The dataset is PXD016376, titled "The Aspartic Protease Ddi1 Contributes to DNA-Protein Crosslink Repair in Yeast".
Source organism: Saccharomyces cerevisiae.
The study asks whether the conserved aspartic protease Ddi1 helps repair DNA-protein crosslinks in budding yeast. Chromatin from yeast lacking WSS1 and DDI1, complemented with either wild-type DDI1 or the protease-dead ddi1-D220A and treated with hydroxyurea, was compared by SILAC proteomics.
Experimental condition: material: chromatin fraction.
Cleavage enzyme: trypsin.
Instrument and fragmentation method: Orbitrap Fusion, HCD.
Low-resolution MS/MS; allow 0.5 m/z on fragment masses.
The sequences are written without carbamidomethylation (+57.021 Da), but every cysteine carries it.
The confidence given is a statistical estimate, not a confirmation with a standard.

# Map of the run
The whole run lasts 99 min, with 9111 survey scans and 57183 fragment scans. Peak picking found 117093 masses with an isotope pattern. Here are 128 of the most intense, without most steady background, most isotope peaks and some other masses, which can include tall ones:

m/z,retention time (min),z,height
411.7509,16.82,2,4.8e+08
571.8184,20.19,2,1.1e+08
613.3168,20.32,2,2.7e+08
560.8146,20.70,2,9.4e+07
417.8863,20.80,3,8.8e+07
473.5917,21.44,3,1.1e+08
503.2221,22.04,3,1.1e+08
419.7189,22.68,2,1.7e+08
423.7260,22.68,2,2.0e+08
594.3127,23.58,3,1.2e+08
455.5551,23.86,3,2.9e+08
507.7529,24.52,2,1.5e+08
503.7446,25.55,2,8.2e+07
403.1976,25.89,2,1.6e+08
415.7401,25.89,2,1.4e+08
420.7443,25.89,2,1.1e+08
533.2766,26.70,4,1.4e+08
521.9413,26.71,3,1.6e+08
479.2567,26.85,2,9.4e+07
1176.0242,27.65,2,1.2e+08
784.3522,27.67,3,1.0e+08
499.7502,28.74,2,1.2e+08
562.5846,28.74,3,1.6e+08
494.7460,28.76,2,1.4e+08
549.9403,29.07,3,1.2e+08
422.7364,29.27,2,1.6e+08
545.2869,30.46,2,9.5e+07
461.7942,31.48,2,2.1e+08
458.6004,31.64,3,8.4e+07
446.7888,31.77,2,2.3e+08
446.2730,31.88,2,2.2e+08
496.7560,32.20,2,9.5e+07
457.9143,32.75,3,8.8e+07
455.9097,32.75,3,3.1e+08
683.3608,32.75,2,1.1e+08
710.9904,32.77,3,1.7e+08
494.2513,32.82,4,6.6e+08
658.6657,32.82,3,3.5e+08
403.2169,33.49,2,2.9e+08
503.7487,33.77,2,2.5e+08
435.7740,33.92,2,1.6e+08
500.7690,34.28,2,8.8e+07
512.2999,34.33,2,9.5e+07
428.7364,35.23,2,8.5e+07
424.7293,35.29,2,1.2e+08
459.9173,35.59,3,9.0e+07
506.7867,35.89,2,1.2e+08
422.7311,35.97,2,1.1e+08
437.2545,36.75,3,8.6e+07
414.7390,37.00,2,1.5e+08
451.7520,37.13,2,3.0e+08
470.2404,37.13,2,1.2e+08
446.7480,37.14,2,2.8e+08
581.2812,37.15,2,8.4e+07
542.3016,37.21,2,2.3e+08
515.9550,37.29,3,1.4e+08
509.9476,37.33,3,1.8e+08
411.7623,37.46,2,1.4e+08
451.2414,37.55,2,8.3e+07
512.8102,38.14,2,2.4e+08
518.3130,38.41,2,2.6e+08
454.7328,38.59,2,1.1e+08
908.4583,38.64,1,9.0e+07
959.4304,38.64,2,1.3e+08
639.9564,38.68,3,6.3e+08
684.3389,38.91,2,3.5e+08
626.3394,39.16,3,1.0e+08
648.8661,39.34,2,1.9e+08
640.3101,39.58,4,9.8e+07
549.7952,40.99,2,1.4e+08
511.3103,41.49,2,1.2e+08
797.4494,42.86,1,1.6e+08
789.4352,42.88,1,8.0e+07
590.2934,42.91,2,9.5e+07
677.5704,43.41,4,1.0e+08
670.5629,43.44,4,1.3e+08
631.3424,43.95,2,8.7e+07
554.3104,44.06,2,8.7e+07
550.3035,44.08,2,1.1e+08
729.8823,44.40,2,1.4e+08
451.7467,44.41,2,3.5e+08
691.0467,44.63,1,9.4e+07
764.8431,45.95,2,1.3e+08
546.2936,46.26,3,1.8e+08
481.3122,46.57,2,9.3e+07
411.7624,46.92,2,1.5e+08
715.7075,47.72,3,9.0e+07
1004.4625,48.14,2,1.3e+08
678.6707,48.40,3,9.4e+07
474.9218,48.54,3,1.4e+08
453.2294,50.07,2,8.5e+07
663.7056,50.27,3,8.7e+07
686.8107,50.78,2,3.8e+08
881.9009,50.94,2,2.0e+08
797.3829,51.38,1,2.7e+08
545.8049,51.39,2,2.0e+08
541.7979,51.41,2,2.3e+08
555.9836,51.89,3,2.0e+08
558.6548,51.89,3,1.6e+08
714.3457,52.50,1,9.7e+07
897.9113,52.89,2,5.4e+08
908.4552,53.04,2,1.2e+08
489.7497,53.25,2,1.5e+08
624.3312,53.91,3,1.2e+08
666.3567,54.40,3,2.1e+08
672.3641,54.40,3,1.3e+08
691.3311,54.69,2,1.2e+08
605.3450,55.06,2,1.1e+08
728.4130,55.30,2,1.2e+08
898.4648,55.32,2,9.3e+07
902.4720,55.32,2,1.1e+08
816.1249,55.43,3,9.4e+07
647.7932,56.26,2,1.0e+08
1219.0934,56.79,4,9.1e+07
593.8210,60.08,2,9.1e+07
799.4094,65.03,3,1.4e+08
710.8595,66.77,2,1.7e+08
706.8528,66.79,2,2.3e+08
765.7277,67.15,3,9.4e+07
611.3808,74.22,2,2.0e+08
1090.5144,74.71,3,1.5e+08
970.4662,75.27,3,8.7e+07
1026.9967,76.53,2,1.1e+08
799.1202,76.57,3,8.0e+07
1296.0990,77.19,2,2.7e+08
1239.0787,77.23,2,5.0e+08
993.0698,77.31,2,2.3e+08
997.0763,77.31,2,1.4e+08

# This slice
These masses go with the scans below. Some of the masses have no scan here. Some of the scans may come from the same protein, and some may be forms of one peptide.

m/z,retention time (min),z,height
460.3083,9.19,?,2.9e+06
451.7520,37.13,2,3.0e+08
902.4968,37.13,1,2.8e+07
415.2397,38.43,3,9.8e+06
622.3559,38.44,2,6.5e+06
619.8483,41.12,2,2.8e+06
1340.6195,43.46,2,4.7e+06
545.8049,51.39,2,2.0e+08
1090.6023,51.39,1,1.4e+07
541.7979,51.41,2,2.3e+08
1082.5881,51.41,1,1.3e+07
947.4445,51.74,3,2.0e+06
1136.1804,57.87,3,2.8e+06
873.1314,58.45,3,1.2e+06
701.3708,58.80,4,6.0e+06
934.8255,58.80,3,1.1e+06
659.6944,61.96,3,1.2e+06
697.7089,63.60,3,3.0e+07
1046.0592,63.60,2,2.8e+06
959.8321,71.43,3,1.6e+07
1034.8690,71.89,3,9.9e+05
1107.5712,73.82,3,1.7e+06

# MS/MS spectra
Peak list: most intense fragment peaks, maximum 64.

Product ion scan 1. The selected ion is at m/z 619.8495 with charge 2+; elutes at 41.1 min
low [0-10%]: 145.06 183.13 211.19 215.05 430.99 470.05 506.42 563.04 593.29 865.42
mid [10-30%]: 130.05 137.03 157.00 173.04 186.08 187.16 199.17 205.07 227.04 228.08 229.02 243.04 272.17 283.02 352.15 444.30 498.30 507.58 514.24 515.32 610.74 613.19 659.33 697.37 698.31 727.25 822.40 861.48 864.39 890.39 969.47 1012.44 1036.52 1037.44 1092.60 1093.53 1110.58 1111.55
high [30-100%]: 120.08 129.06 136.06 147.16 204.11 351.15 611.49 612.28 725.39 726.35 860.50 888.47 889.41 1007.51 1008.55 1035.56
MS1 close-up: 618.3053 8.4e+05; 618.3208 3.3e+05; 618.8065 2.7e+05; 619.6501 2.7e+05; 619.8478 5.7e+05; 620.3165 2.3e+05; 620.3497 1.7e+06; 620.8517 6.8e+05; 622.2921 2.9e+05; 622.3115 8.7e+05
Peak annotations: 120.08 Imm-F; 129.06 a1; 136.06 Imm-Y; 147.16 y1; 186.08 y2-H2O; 204.11 y2; 351.15 y3; 498.30 b4; 514.24 y4; 515.32 y4 isotope; 610.74 prec-H2O 2+; 612.28 b6; 613.19 b6 isotope; 697.37 a7; 725.39 b7; 726.35 b7 isotope; 888.47 b8; 1035.56 b9; 1036.52 b9 isotope; 1092.60 b10; 1093.53 b10 isotope
Possible sequences:
- RELVGGIYFGK (prob. 99%)

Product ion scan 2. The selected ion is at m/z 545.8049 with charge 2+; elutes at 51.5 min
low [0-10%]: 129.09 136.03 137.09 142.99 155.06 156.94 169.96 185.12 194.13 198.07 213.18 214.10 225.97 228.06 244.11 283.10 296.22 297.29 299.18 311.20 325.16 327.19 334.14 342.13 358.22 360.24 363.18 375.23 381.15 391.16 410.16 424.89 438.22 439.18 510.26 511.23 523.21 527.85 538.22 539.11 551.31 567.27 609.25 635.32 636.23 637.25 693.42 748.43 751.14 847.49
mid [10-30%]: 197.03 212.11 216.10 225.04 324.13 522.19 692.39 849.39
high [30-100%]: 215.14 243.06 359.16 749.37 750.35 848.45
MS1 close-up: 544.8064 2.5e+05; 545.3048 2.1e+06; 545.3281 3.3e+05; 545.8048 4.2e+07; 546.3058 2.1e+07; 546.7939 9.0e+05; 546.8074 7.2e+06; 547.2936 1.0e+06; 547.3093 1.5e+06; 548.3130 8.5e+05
Peak annotations: 136.03 Imm-Y; 155.06 y1; 194.13 y2-H2O; 212.11 y2; 215.14 a2; 225.04 b2-H2O; 243.06 b2; 324.13 b3-H2O; 359.16 y3; 360.24 y3 isotope; 375.23 y7 2+; 381.15 b4-H2O; 424.89 y8 2+; 438.22 b5-H2O; 439.18 b5-H2O isotope; 522.19 y4; 523.21 y4 isotope; 551.31 b6-H2O; 635.32 y5; 636.23 y5 isotope; 692.39 y6; 693.42 y6 isotope; 749.37 y7; 750.35 y7 isotope; 848.45 y8; 849.39 y8 isotope
Possible sequences:
- ELVGGIYFGK[+8.0142] (prob. 99%)

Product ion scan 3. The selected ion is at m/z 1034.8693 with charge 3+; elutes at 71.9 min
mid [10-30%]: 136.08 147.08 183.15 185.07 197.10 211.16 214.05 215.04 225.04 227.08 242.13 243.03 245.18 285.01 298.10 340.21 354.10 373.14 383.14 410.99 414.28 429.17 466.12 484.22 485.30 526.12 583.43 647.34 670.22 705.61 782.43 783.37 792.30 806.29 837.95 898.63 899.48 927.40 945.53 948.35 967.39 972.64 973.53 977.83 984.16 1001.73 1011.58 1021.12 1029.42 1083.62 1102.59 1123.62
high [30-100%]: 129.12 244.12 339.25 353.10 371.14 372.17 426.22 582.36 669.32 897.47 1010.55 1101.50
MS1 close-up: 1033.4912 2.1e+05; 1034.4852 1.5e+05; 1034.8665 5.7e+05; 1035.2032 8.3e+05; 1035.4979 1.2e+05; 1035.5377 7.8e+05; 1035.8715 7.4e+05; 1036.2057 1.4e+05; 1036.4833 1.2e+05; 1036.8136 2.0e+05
Peak annotations: 136.08 Imm-Y; 147.08 y1; 215.04 a2; 225.04 b2-H2O; 227.08 y2-NH3; 244.12 y2; 353.10 b3-H2O; 371.14 b3; 372.17 y3; 373.14 y3 isotope; 484.22 b4; 485.30 y4; 582.36 y5; 583.43 y5 isotope; 647.34 b5; 669.32 y6; 670.22 y6 isotope; 782.43 y7; 897.47 y8; 898.63 y8 isotope; 927.40 b8-H2O; 945.53 b8; 1001.73 y18 2+; 1010.55 y9; 1011.58 y9 isotope; 1083.62 b9-H2O; 1101.50 b9; 1102.59 b9 isotope; 1123.62 y10
Possible sequences:
- ELQLYANLRPCNFASDSLLDLSPIKPQ (prob. 99%)

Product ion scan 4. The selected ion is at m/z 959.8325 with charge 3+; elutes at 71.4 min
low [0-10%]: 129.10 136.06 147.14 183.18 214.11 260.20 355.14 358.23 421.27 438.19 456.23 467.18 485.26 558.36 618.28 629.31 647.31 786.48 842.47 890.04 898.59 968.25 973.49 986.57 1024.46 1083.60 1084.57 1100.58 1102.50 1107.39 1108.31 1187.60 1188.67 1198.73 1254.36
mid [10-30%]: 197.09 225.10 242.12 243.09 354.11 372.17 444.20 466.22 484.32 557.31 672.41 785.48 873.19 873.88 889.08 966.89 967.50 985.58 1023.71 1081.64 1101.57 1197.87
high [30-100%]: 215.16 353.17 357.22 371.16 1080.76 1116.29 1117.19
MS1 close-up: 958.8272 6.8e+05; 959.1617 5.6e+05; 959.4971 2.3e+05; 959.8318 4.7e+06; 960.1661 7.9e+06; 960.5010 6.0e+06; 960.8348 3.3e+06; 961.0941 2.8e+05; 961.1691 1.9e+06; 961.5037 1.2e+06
Compared with scan 3, this peptide measures about 225.11 Da lighter. The peaks in common include scan 3's b3, b4, b5 and b9. Moved by the same mass: scan 3's y3 to 147.14 (y1 here), y4 to 260.20 (y2 here), y5 to 357.22 (y3 here), y6 to 444.20 (y4 here), y7 to 557.31 (y5 here).
Peak annotations: 129.10 y1-H2O; 136.06 Imm-Y; 147.14 y1; 215.16 a2; 225.10 b2-H2O; 242.12 y2-H2O; 260.20 y2; 353.17 b3-H2O; 357.22 y3; 358.23 y3 isotope; 371.16 b3; 372.17 b3 isotope; 444.20 y4; 456.23 a4; 466.22 b4-H2O; 484.32 b4; 485.26 b4 isotope; 557.31 y5; 558.36 y5 isotope; 629.31 b5-H2O; 647.31 b5; 672.41 y6; 785.48 y7; 786.48 y7 isotope; 889.08 y16 2+; 898.59 y8; 966.89 y17 2+; 985.58 y9; 986.57 y9 isotope; 1023.71 y18 2+; 1080.76 y19 2+; 1100.58 y10; 1101.57 b9; 1102.50 b9 isotope; 1116.29 y20 2+; 1187.60 y11; 1197.87 y21 2+; 1254.36 y22 2+
Possible sequences:
- ELQLYANLRPCNFASDSLLDLSPIK (prob. 99%)

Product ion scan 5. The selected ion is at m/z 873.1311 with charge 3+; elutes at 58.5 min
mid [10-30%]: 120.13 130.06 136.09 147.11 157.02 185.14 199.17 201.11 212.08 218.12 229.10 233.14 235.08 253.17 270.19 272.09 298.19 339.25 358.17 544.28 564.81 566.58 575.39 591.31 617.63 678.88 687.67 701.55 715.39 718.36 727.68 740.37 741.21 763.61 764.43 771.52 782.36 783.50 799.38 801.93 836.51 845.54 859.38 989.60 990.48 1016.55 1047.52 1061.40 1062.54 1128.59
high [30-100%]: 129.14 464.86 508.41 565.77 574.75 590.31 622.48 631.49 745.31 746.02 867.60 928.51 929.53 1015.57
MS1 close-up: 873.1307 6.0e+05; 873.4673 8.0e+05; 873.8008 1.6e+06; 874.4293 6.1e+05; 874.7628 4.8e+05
Peak annotations: 120.13 Imm-F; 129.14 y1-H2O; 147.11 y1; 201.11 y2-NH3; 218.12 y2; 253.17 b2-NH3; 270.19 b2; 339.25 a3; 464.86 y8 2+; 508.41 y9 2+; 564.81 y10 2+; 574.75 b10 2+; 590.31 y5; 591.31 y5 isotope; 622.48 y11 2+; 631.49 b11 2+; 678.88 y12 2+ or b12-H2O 2+; 718.36 y6; 745.31 b13 2+; 801.93 b14 2+; 836.51 y15 2+ or b15-H2O 2+; 845.54 b15 2+; 859.38 b7; 928.51 y8; 929.53 y8 isotope; 1015.57 y9; 1016.55 y9 isotope; 1061.40 b9; 1062.54 b9 isotope; 1128.59 y10
Possible sequences:
- LRPCNFASDSLLDLSPIKPQFAK (prob. 99%)

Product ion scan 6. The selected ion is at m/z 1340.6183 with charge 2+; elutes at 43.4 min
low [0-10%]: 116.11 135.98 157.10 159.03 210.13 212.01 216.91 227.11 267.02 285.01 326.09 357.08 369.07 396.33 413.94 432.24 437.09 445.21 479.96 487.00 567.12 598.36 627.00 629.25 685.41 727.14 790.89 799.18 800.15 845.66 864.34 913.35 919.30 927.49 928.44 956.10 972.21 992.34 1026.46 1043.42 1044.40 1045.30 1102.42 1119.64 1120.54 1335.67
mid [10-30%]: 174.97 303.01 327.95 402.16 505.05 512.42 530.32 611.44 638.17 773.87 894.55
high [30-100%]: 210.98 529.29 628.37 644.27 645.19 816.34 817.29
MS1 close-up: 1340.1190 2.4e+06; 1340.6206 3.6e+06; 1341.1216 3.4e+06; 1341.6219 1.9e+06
Peak annotations: 135.98 Imm-Y; 157.10 y1-H2O; 159.03 Imm-W; 174.97 y1; 267.02 b2-H2O; 285.01 b2 or y2-H2O; 303.01 y2; 396.33 b3-H2O; 402.16 y3; 529.29 b4; 530.32 b4 isotope; 627.00 b5-NH3; 628.37 y5; 629.25 y5 isotope; 644.27 b5; 645.19 b5 isotope; 727.14 y6; 799.18 b7-NH3; 816.34 b7; 817.29 b7 isotope; 972.21 b9; 1026.46 b10-NH3; 1043.42 b10; 1044.40 b10 isotope; 1102.42 y9-NH3; 1119.64 y9; 1335.67 y11
Possible sequences:
- RKEDDGDGVAWDSEQYTVPEVQR with an M+1 precursor (prob. 99%)

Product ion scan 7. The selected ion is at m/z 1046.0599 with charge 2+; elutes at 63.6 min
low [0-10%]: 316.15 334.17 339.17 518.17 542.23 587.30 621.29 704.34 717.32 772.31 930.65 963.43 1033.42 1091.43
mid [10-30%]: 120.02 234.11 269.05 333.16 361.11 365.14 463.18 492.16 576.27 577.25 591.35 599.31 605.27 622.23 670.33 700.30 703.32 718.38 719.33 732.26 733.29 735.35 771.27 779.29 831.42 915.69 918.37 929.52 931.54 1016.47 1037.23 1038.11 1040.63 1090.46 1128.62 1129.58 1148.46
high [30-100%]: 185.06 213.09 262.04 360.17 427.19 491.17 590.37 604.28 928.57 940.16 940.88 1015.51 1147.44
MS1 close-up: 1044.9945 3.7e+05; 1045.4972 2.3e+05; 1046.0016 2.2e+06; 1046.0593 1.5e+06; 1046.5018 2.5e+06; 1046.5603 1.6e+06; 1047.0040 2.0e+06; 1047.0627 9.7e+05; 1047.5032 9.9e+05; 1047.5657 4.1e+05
Compared with scan 5, the neutral mass is about 526.27 Da lighter. The peaks in common include scan 5's y5, y6, y8, y9 and y10. Moved by the same mass: that scan's b7 to 333.16 (b3 here).
Peak annotations: 120.02 Imm-F; 234.11 a2; 262.04 b2; 316.15 b3-NH3; 333.16 b3; 365.14 y3; 518.17 b5-NH3; 590.37 y5; 591.35 y5 isotope; 604.28 b6-H2O; 622.23 b6; 717.32 b7-H2O; 718.38 y6; 719.33 y6 isotope; 735.35 b7; 831.42 b8-NH3 or y7; 915.69 y17 2+; 928.57 y8; 929.52 y8 isotope; 963.43 b9; 1015.51 y9; 1016.47 y9 isotope; 1037.23 prec-H2O 2+; 1128.62 y10
Possible sequences:
- NFASDSLLDLSPIKPQFAK (prob. 99%)

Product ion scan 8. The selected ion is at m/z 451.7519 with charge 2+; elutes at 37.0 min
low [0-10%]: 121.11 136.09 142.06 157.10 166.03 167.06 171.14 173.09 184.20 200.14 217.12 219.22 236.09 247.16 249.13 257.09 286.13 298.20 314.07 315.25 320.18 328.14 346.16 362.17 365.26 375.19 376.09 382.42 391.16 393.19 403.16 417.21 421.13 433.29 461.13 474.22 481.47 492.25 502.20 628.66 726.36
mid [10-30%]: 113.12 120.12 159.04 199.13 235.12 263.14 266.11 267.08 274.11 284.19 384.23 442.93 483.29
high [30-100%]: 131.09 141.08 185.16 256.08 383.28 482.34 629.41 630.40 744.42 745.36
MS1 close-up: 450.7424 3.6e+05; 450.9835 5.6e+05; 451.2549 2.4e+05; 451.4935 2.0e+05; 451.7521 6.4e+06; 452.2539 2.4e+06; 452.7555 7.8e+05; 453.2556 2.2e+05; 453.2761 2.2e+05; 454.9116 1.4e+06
Peak annotations: 120.12 Imm-F; 131.09 a2; 141.08 b2-H2O; 159.04 b2; 185.16 y1; 256.08 b3-H2O; 266.11 y2-H2O; 274.11 b3; 284.19 y2; 365.26 y3-H2O; 383.28 y3; 384.23 y3 isotope; 393.19 a4; 403.16 b4-H2O; 421.13 b4; 442.93 prec-H2O 2+; 482.34 y4; 483.29 y4 isotope; 492.25 a5; 502.20 b5-H2O; 629.41 y5; 630.40 y5 isotope; 726.36 y6-H2O; 744.42 y6; 745.36 y6 isotope
Possible sequences:
- GTDFVVVR[+10.0083] (prob. 99%)

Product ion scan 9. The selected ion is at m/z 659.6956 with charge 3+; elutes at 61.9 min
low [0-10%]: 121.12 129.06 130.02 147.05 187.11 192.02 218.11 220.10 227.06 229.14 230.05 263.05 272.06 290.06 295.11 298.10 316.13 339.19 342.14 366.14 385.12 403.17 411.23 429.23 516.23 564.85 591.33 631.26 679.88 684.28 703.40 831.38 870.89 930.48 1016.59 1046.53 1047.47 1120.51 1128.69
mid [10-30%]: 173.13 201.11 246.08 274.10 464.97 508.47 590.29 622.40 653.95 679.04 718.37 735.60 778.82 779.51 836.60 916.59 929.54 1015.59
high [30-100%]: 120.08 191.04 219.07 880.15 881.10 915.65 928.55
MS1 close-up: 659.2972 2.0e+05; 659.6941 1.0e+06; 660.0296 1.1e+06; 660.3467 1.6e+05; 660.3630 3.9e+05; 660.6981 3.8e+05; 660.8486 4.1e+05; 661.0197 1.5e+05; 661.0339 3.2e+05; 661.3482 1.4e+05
Against scan 7, the neutral mass is about 114.04 Da lighter. Shared peaks include that scan's y5, y6, y8, y9, y10 and y17 2+. Moved by the same mass: scan 7's b3 to 219.07 (b2 here).
Peak annotations: 120.08 Imm-F; 129.06 y1-H2O; 147.05 y1; 191.04 a2; 201.11 b2-H2O or y2-NH3; 218.11 y2; 219.07 b2; 403.17 b4-H2O; 464.97 y8 2+; 508.47 y9 2+; 516.23 b10-H2O 2+; 564.85 y10 2+ or b11-H2O 2+; 590.29 y5; 591.33 y5 isotope; 622.40 y11 2+; 653.95 prec-H2O 3+; 679.04 y12 2+; 718.37 y6; 735.60 y13 2+; 778.82 y14 2+; 836.60 y15 2+; 880.15 y16 2+; 915.65 y17 2+; 928.55 y8; 929.54 y8 isotope; 1015.59 y9; 1016.59 y9 isotope; 1128.69 y10
Possible sequences:
- FASDSLLDLSPIKPQFAK (prob. 99%)

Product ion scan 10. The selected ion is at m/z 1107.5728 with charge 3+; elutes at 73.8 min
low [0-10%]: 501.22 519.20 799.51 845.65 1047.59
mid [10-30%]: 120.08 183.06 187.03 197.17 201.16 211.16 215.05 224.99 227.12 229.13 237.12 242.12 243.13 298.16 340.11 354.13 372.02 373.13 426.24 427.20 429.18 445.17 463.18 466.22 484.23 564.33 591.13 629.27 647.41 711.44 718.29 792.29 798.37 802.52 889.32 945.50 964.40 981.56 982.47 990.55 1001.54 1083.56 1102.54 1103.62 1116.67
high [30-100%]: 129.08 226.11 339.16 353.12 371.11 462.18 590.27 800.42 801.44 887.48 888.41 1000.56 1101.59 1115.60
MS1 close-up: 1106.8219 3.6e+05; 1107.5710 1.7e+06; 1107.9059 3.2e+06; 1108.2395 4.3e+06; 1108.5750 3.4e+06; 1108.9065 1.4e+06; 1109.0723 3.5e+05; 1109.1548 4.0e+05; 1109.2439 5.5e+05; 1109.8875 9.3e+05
Against scan 3, the neutral mass is about 218.11 Da heavier. Shared peaks include that scan's b3, b4, b5, b8 and b9. Shifted by that mass: scan 3's y2 to 462.18 (y4 here), y3 to 590.27 (y5 here), y5 to 800.42 (y7 here), y6 to 887.48 (y8 here), y7 to 1000.56 (y9 here).
Peak annotations: 120.08 Imm-F; 215.05 a2; 237.12 y2; 353.12 b3-H2O; 371.11 b3; 372.02 b3 isotope; 445.17 y4-NH3; 462.18 y4; 463.18 y4 isotope; 466.22 b4-H2O; 484.23 b4; 590.27 y5; 591.13 y5 isotope; 629.27 b5-H2O; 647.41 b5; 718.29 b6; 800.42 y7; 801.44 y7 isotope; 887.48 y8; 888.41 y8 isotope; 945.50 b8; 981.56 b17-H2O 2+; 990.55 b17 2+; 1000.56 y9; 1001.54 y9 isotope; 1083.56 b9-H2O; 1101.59 b9; 1102.54 b9 isotope; 1115.60 y10; 1116.67 y10 isotope
Possible sequences:
- ELQLYANLRPCNFASDSLLDLSPIKPQFA (prob. 99%)

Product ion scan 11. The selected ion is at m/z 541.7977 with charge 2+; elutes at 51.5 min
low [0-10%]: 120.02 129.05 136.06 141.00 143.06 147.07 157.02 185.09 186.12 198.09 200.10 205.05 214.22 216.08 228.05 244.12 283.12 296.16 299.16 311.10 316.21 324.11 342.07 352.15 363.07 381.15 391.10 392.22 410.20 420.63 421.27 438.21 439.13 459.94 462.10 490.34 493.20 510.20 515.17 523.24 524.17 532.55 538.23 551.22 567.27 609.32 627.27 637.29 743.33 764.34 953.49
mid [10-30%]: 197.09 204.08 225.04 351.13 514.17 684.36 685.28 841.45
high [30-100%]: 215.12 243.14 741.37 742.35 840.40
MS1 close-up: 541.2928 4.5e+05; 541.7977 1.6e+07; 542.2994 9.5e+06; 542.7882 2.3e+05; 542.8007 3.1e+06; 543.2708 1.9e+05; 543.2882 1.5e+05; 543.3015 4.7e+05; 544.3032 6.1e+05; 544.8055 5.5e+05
Relative to scan 2, this peptide measures about 8.01 Da lighter. The peaks in common include that scan's b2. Shifted by that mass: scan 2's y1 to 147.07, y2 to 204.08, y3 to 351.13, y4 to 514.17, y5 to 627.27.
Peak annotations: 120.02 Imm-F; 129.05 y1-H2O; 136.06 Imm-Y; 147.07 y1; 186.12 y2-H2O; 204.08 y2; 215.12 a2; 225.04 b2-H2O; 243.14 b2; 324.11 b3-H2O; 342.07 b3; 351.13 y3; 352.15 y3 isotope; 381.15 b4-H2O; 438.21 b5-H2O; 439.13 b5-H2O isotope; 514.17 y4; 515.17 y4 isotope; 551.22 b6-H2O; 627.27 y5; 684.36 y6; 685.28 y6 isotope; 741.37 y7; 742.35 y7 isotope; 840.40 y8; 841.45 y8 isotope
Possible sequences:
- ELVGGIYFGK (prob. 99%)

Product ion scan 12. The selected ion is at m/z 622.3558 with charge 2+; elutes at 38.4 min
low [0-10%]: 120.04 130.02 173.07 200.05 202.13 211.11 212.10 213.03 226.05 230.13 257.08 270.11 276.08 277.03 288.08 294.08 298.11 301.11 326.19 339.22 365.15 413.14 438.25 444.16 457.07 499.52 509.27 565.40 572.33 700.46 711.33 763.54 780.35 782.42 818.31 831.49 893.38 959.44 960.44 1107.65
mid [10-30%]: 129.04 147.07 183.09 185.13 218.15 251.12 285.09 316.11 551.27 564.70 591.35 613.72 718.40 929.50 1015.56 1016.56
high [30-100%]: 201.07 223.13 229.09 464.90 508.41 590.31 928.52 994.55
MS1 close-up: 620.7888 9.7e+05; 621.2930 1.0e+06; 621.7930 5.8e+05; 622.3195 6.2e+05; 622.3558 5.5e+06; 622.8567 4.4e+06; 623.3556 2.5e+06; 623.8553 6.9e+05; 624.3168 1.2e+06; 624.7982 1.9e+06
Relative to scan 9, this peptide measures about 733.37 Da lighter. Recurring here: scan 9's y1, y2, y5, y6, y8, y8 2+, y9 and y9 2+.
Peak annotations: 120.04 Imm-F; 129.04 y1-H2O; 147.07 y1; 200.05 y2-H2O; 201.07 a2; 211.11 b2-H2O; 218.15 y2; 229.09 b2; 288.08 a3; 298.11 b3-H2O; 316.11 b3; 365.15 y3; 413.14 b4; 464.90 y8 2+; 508.41 y9 2+; 572.33 y5-H2O; 590.31 y5; 591.35 y5 isotope; 700.46 y6-H2O; 718.40 y6; 831.49 y7; 928.52 y8; 929.50 y8 isotope; 1015.56 y9; 1016.56 y9 isotope
Possible sequences:
- DLSPIKPQFAK (prob. 99%)

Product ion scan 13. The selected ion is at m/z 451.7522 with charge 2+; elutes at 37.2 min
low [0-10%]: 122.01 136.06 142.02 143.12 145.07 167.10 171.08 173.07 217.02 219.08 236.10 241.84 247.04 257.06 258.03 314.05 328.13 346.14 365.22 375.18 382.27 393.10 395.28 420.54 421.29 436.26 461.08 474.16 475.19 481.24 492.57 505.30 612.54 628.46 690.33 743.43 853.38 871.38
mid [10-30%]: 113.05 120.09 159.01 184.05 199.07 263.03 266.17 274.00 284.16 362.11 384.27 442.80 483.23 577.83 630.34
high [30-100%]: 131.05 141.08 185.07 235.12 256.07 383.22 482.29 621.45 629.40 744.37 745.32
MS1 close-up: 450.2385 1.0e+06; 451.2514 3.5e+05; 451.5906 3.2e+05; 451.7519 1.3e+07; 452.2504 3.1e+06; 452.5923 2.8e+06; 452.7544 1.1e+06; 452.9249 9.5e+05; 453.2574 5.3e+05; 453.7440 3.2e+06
The same precursor as scan 8 and at about the same time. Shared peaks include that scan's b2, b3, y1, y2, y3, y4, y5 and y6.
Peak annotations: 120.09 Imm-F; 131.05 a2; 141.08 b2-H2O; 159.01 b2; 167.10 y1-H2O; 185.07 y1; 256.07 b3-H2O; 266.17 y2-H2O; 274.00 b3; 284.16 y2; 365.22 y3-H2O; 383.22 y3; 384.27 y3 isotope; 393.10 a4; 442.80 prec-H2O 2+; 482.29 y4; 483.23 y4 isotope; 629.40 y5; 630.34 y5 isotope; 690.33 a7; 744.37 y6; 745.32 y6 isotope
Possible sequences:
- GTDFVVVR[+10.0083] (prob. 99%)

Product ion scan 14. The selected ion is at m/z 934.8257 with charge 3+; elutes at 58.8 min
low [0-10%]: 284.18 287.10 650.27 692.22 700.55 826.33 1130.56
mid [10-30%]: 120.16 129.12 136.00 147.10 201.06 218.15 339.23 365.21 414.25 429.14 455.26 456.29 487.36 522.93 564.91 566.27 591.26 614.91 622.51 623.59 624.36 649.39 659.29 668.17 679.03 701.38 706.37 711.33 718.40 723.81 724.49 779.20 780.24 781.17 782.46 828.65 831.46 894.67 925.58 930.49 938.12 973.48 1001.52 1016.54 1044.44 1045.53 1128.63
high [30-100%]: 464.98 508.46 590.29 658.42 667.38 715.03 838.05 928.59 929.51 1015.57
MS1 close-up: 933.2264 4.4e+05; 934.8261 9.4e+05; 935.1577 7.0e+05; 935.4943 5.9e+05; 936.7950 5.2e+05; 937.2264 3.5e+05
Relative to scan 5, this peptide measures about 185.08 Da heavier. Recurring here: that scan's y6, y8, y8 2+, y9, y9 2+, y10, y10 2+ and y11 2+. Moved by the same mass, divided by the ion's charge: that scan's b2 to 455.26 (b4 here), b7 to 1044.44 (b9 here), b10 2+ to 667.38 (b12 2+ here), b11 2+ to 723.81 (b13 2+ here), b13 2+ to 838.05 (b15 2+ here).
Peak annotations: 120.16 Imm-F; 129.12 y1-H2O; 147.10 y1; 201.06 y2-NH3; 218.15 y2; 365.21 y3; 455.26 b4; 464.98 y8 2+; 487.36 b8 2+; 508.46 y9 2+; 522.93 b9 2+; 564.91 y10 2+; 566.27 b10 2+; 590.29 y5; 591.26 y5 isotope; 622.51 y11 2+; 658.42 b12-H2O 2+; 667.38 b12 2+; 679.03 y12 2+; 701.38 y6-NH3; 715.03 b13-H2O 2+; 718.40 y6; 723.81 b13 2+; 779.20 y14 2+; 826.33 b7; 831.46 y7; 838.05 b15 2+; 894.67 b16 2+; 928.59 y8; 929.51 y8 isotope; 938.12 b17 2+; 973.48 b8; 1015.57 y9; 1044.44 b9; 1045.53 b9 isotope; 1128.63 y10
Possible sequences:
- ANLRPCNFASDSLLDLSPIKPQFAK (prob. 99%)

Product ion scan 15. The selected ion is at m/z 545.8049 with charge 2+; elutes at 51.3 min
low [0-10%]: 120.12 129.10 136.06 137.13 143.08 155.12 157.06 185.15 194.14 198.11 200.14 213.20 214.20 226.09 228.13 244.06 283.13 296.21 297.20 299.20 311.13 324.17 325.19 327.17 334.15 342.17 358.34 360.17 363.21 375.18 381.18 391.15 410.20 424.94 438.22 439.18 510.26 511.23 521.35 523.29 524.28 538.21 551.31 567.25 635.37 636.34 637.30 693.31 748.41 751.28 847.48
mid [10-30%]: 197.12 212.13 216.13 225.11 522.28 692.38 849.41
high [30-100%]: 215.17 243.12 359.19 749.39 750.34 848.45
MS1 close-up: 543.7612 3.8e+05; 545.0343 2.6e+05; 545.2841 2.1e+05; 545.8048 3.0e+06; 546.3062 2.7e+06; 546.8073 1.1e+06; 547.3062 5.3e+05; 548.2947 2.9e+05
The same precursor as scan 2 and at about the same time. Recurring here: scan 2's y2, y3, y4, y5, y6, y7, y8 and y8 2+.
Peak annotations: 120.12 Imm-F; 136.06 Imm-Y; 155.12 y1; 194.14 y2-H2O; 212.13 y2; 215.17 a2; 225.11 b2-H2O; 243.12 b2; 324.17 b3-H2O; 359.19 y3; 360.17 y3 isotope; 381.18 b4-H2O; 424.94 y8 2+; 438.22 b5-H2O; 439.18 b5-H2O isotope; 522.28 y4; 523.29 y4 isotope; 551.31 b6-H2O; 635.37 y5; 636.34 y5 isotope; 692.38 y6; 693.31 y6 isotope; 749.39 y7; 750.34 y7 isotope; 848.45 y8; 849.41 y8 isotope
Possible sequences:
- ELVGGIYFGK[+8.0142] (prob. 99%)

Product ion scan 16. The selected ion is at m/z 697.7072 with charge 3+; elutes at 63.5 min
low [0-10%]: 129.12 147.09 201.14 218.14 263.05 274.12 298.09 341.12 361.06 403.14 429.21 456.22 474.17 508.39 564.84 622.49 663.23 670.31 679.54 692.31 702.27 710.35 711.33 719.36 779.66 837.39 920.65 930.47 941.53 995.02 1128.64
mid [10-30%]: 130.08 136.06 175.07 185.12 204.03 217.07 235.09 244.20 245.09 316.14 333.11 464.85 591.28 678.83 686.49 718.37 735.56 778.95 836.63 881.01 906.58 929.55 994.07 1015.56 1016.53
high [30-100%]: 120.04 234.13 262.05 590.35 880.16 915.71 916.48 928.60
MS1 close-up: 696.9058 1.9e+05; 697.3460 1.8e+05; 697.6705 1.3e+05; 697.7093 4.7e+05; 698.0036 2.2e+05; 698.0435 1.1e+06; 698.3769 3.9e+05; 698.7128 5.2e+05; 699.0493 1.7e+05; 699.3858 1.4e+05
Same neutral mass as scan 7, in a different charge state and at about the same time. Recurring here: that scan's b2, b3, y5, y6, y8, y9, y10 and y17 2+.
Peak annotations: 120.04 Imm-F; 129.12 y1-H2O; 130.08 y1-NH3; 147.09 y1; 201.14 y2-NH3; 234.13 a2; 262.05 b2; 316.14 b3-NH3; 333.11 b3; 403.14 b4-NH3; 464.85 y8 2+; 508.39 y9 2+; 564.84 y10 2+; 590.35 y5; 591.28 y5 isotope; 622.49 y11 2+; 718.37 y6; 719.36 y6 isotope; 735.56 y13 2+; 778.95 y14 2+; 836.63 y15 2+; 880.16 y16 2+; 906.58 y17-H2O 2+; 915.71 y17 2+; 928.60 y8; 929.55 y8 isotope; 1015.56 y9; 1016.53 y9 isotope; 1128.64 y10
Possible sequences:
- NFASDSLLDLSPIKPQFAK (prob. 99%)

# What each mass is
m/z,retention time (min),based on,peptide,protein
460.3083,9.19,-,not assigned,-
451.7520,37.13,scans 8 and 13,GTDFVVVR[+10.0083],LEU2
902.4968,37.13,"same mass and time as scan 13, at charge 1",GTDFVVVR[+10.0083],LEU2
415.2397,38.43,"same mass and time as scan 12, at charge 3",DLSPIKPQFAK,LEU2
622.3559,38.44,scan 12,DLSPIKPQFAK,LEU2
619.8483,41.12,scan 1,RELVGGIYFGK,LEU2
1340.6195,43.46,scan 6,RKEDDGDGVAWDSEQYTVPEVQR with an M+1 precursor,LEU2
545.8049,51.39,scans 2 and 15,ELVGGIYFGK[+8.0142],LEU2
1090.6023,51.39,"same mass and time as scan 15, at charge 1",ELVGGIYFGK[+8.0142],LEU2
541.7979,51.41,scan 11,ELVGGIYFGK,LEU2
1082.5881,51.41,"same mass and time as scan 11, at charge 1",ELVGGIYFGK,LEU2
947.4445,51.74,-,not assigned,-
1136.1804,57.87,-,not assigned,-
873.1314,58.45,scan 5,LRPCNFASDSLLDLSPIKPQFAK,LEU2
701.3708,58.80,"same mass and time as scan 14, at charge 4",ANLRPCNFASDSLLDLSPIKPQFAK,LEU2
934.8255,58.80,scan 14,ANLRPCNFASDSLLDLSPIKPQFAK,LEU2
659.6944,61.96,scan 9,FASDSLLDLSPIKPQFAK,LEU2
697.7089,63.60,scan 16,NFASDSLLDLSPIKPQFAK,LEU2
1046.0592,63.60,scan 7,NFASDSLLDLSPIKPQFAK,LEU2
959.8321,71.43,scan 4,ELQLYANLRPCNFASDSLLDLSPIK,LEU2
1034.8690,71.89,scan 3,ELQLYANLRPCNFASDSLLDLSPIKPQ,LEU2
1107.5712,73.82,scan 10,ELQLYANLRPCNFASDSLLDLSPIKPQFA,LEU2

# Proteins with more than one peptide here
- Scans 1, 2, 3, 4, 5, 6, 7, 8, 9, 10, 11, 12, 13, 14, 15 and 16: 12 peptides of 3-isopropylmalate dehydrogenase (LEU2, P04173). These scans cover residues 99-169 of its 364 residues.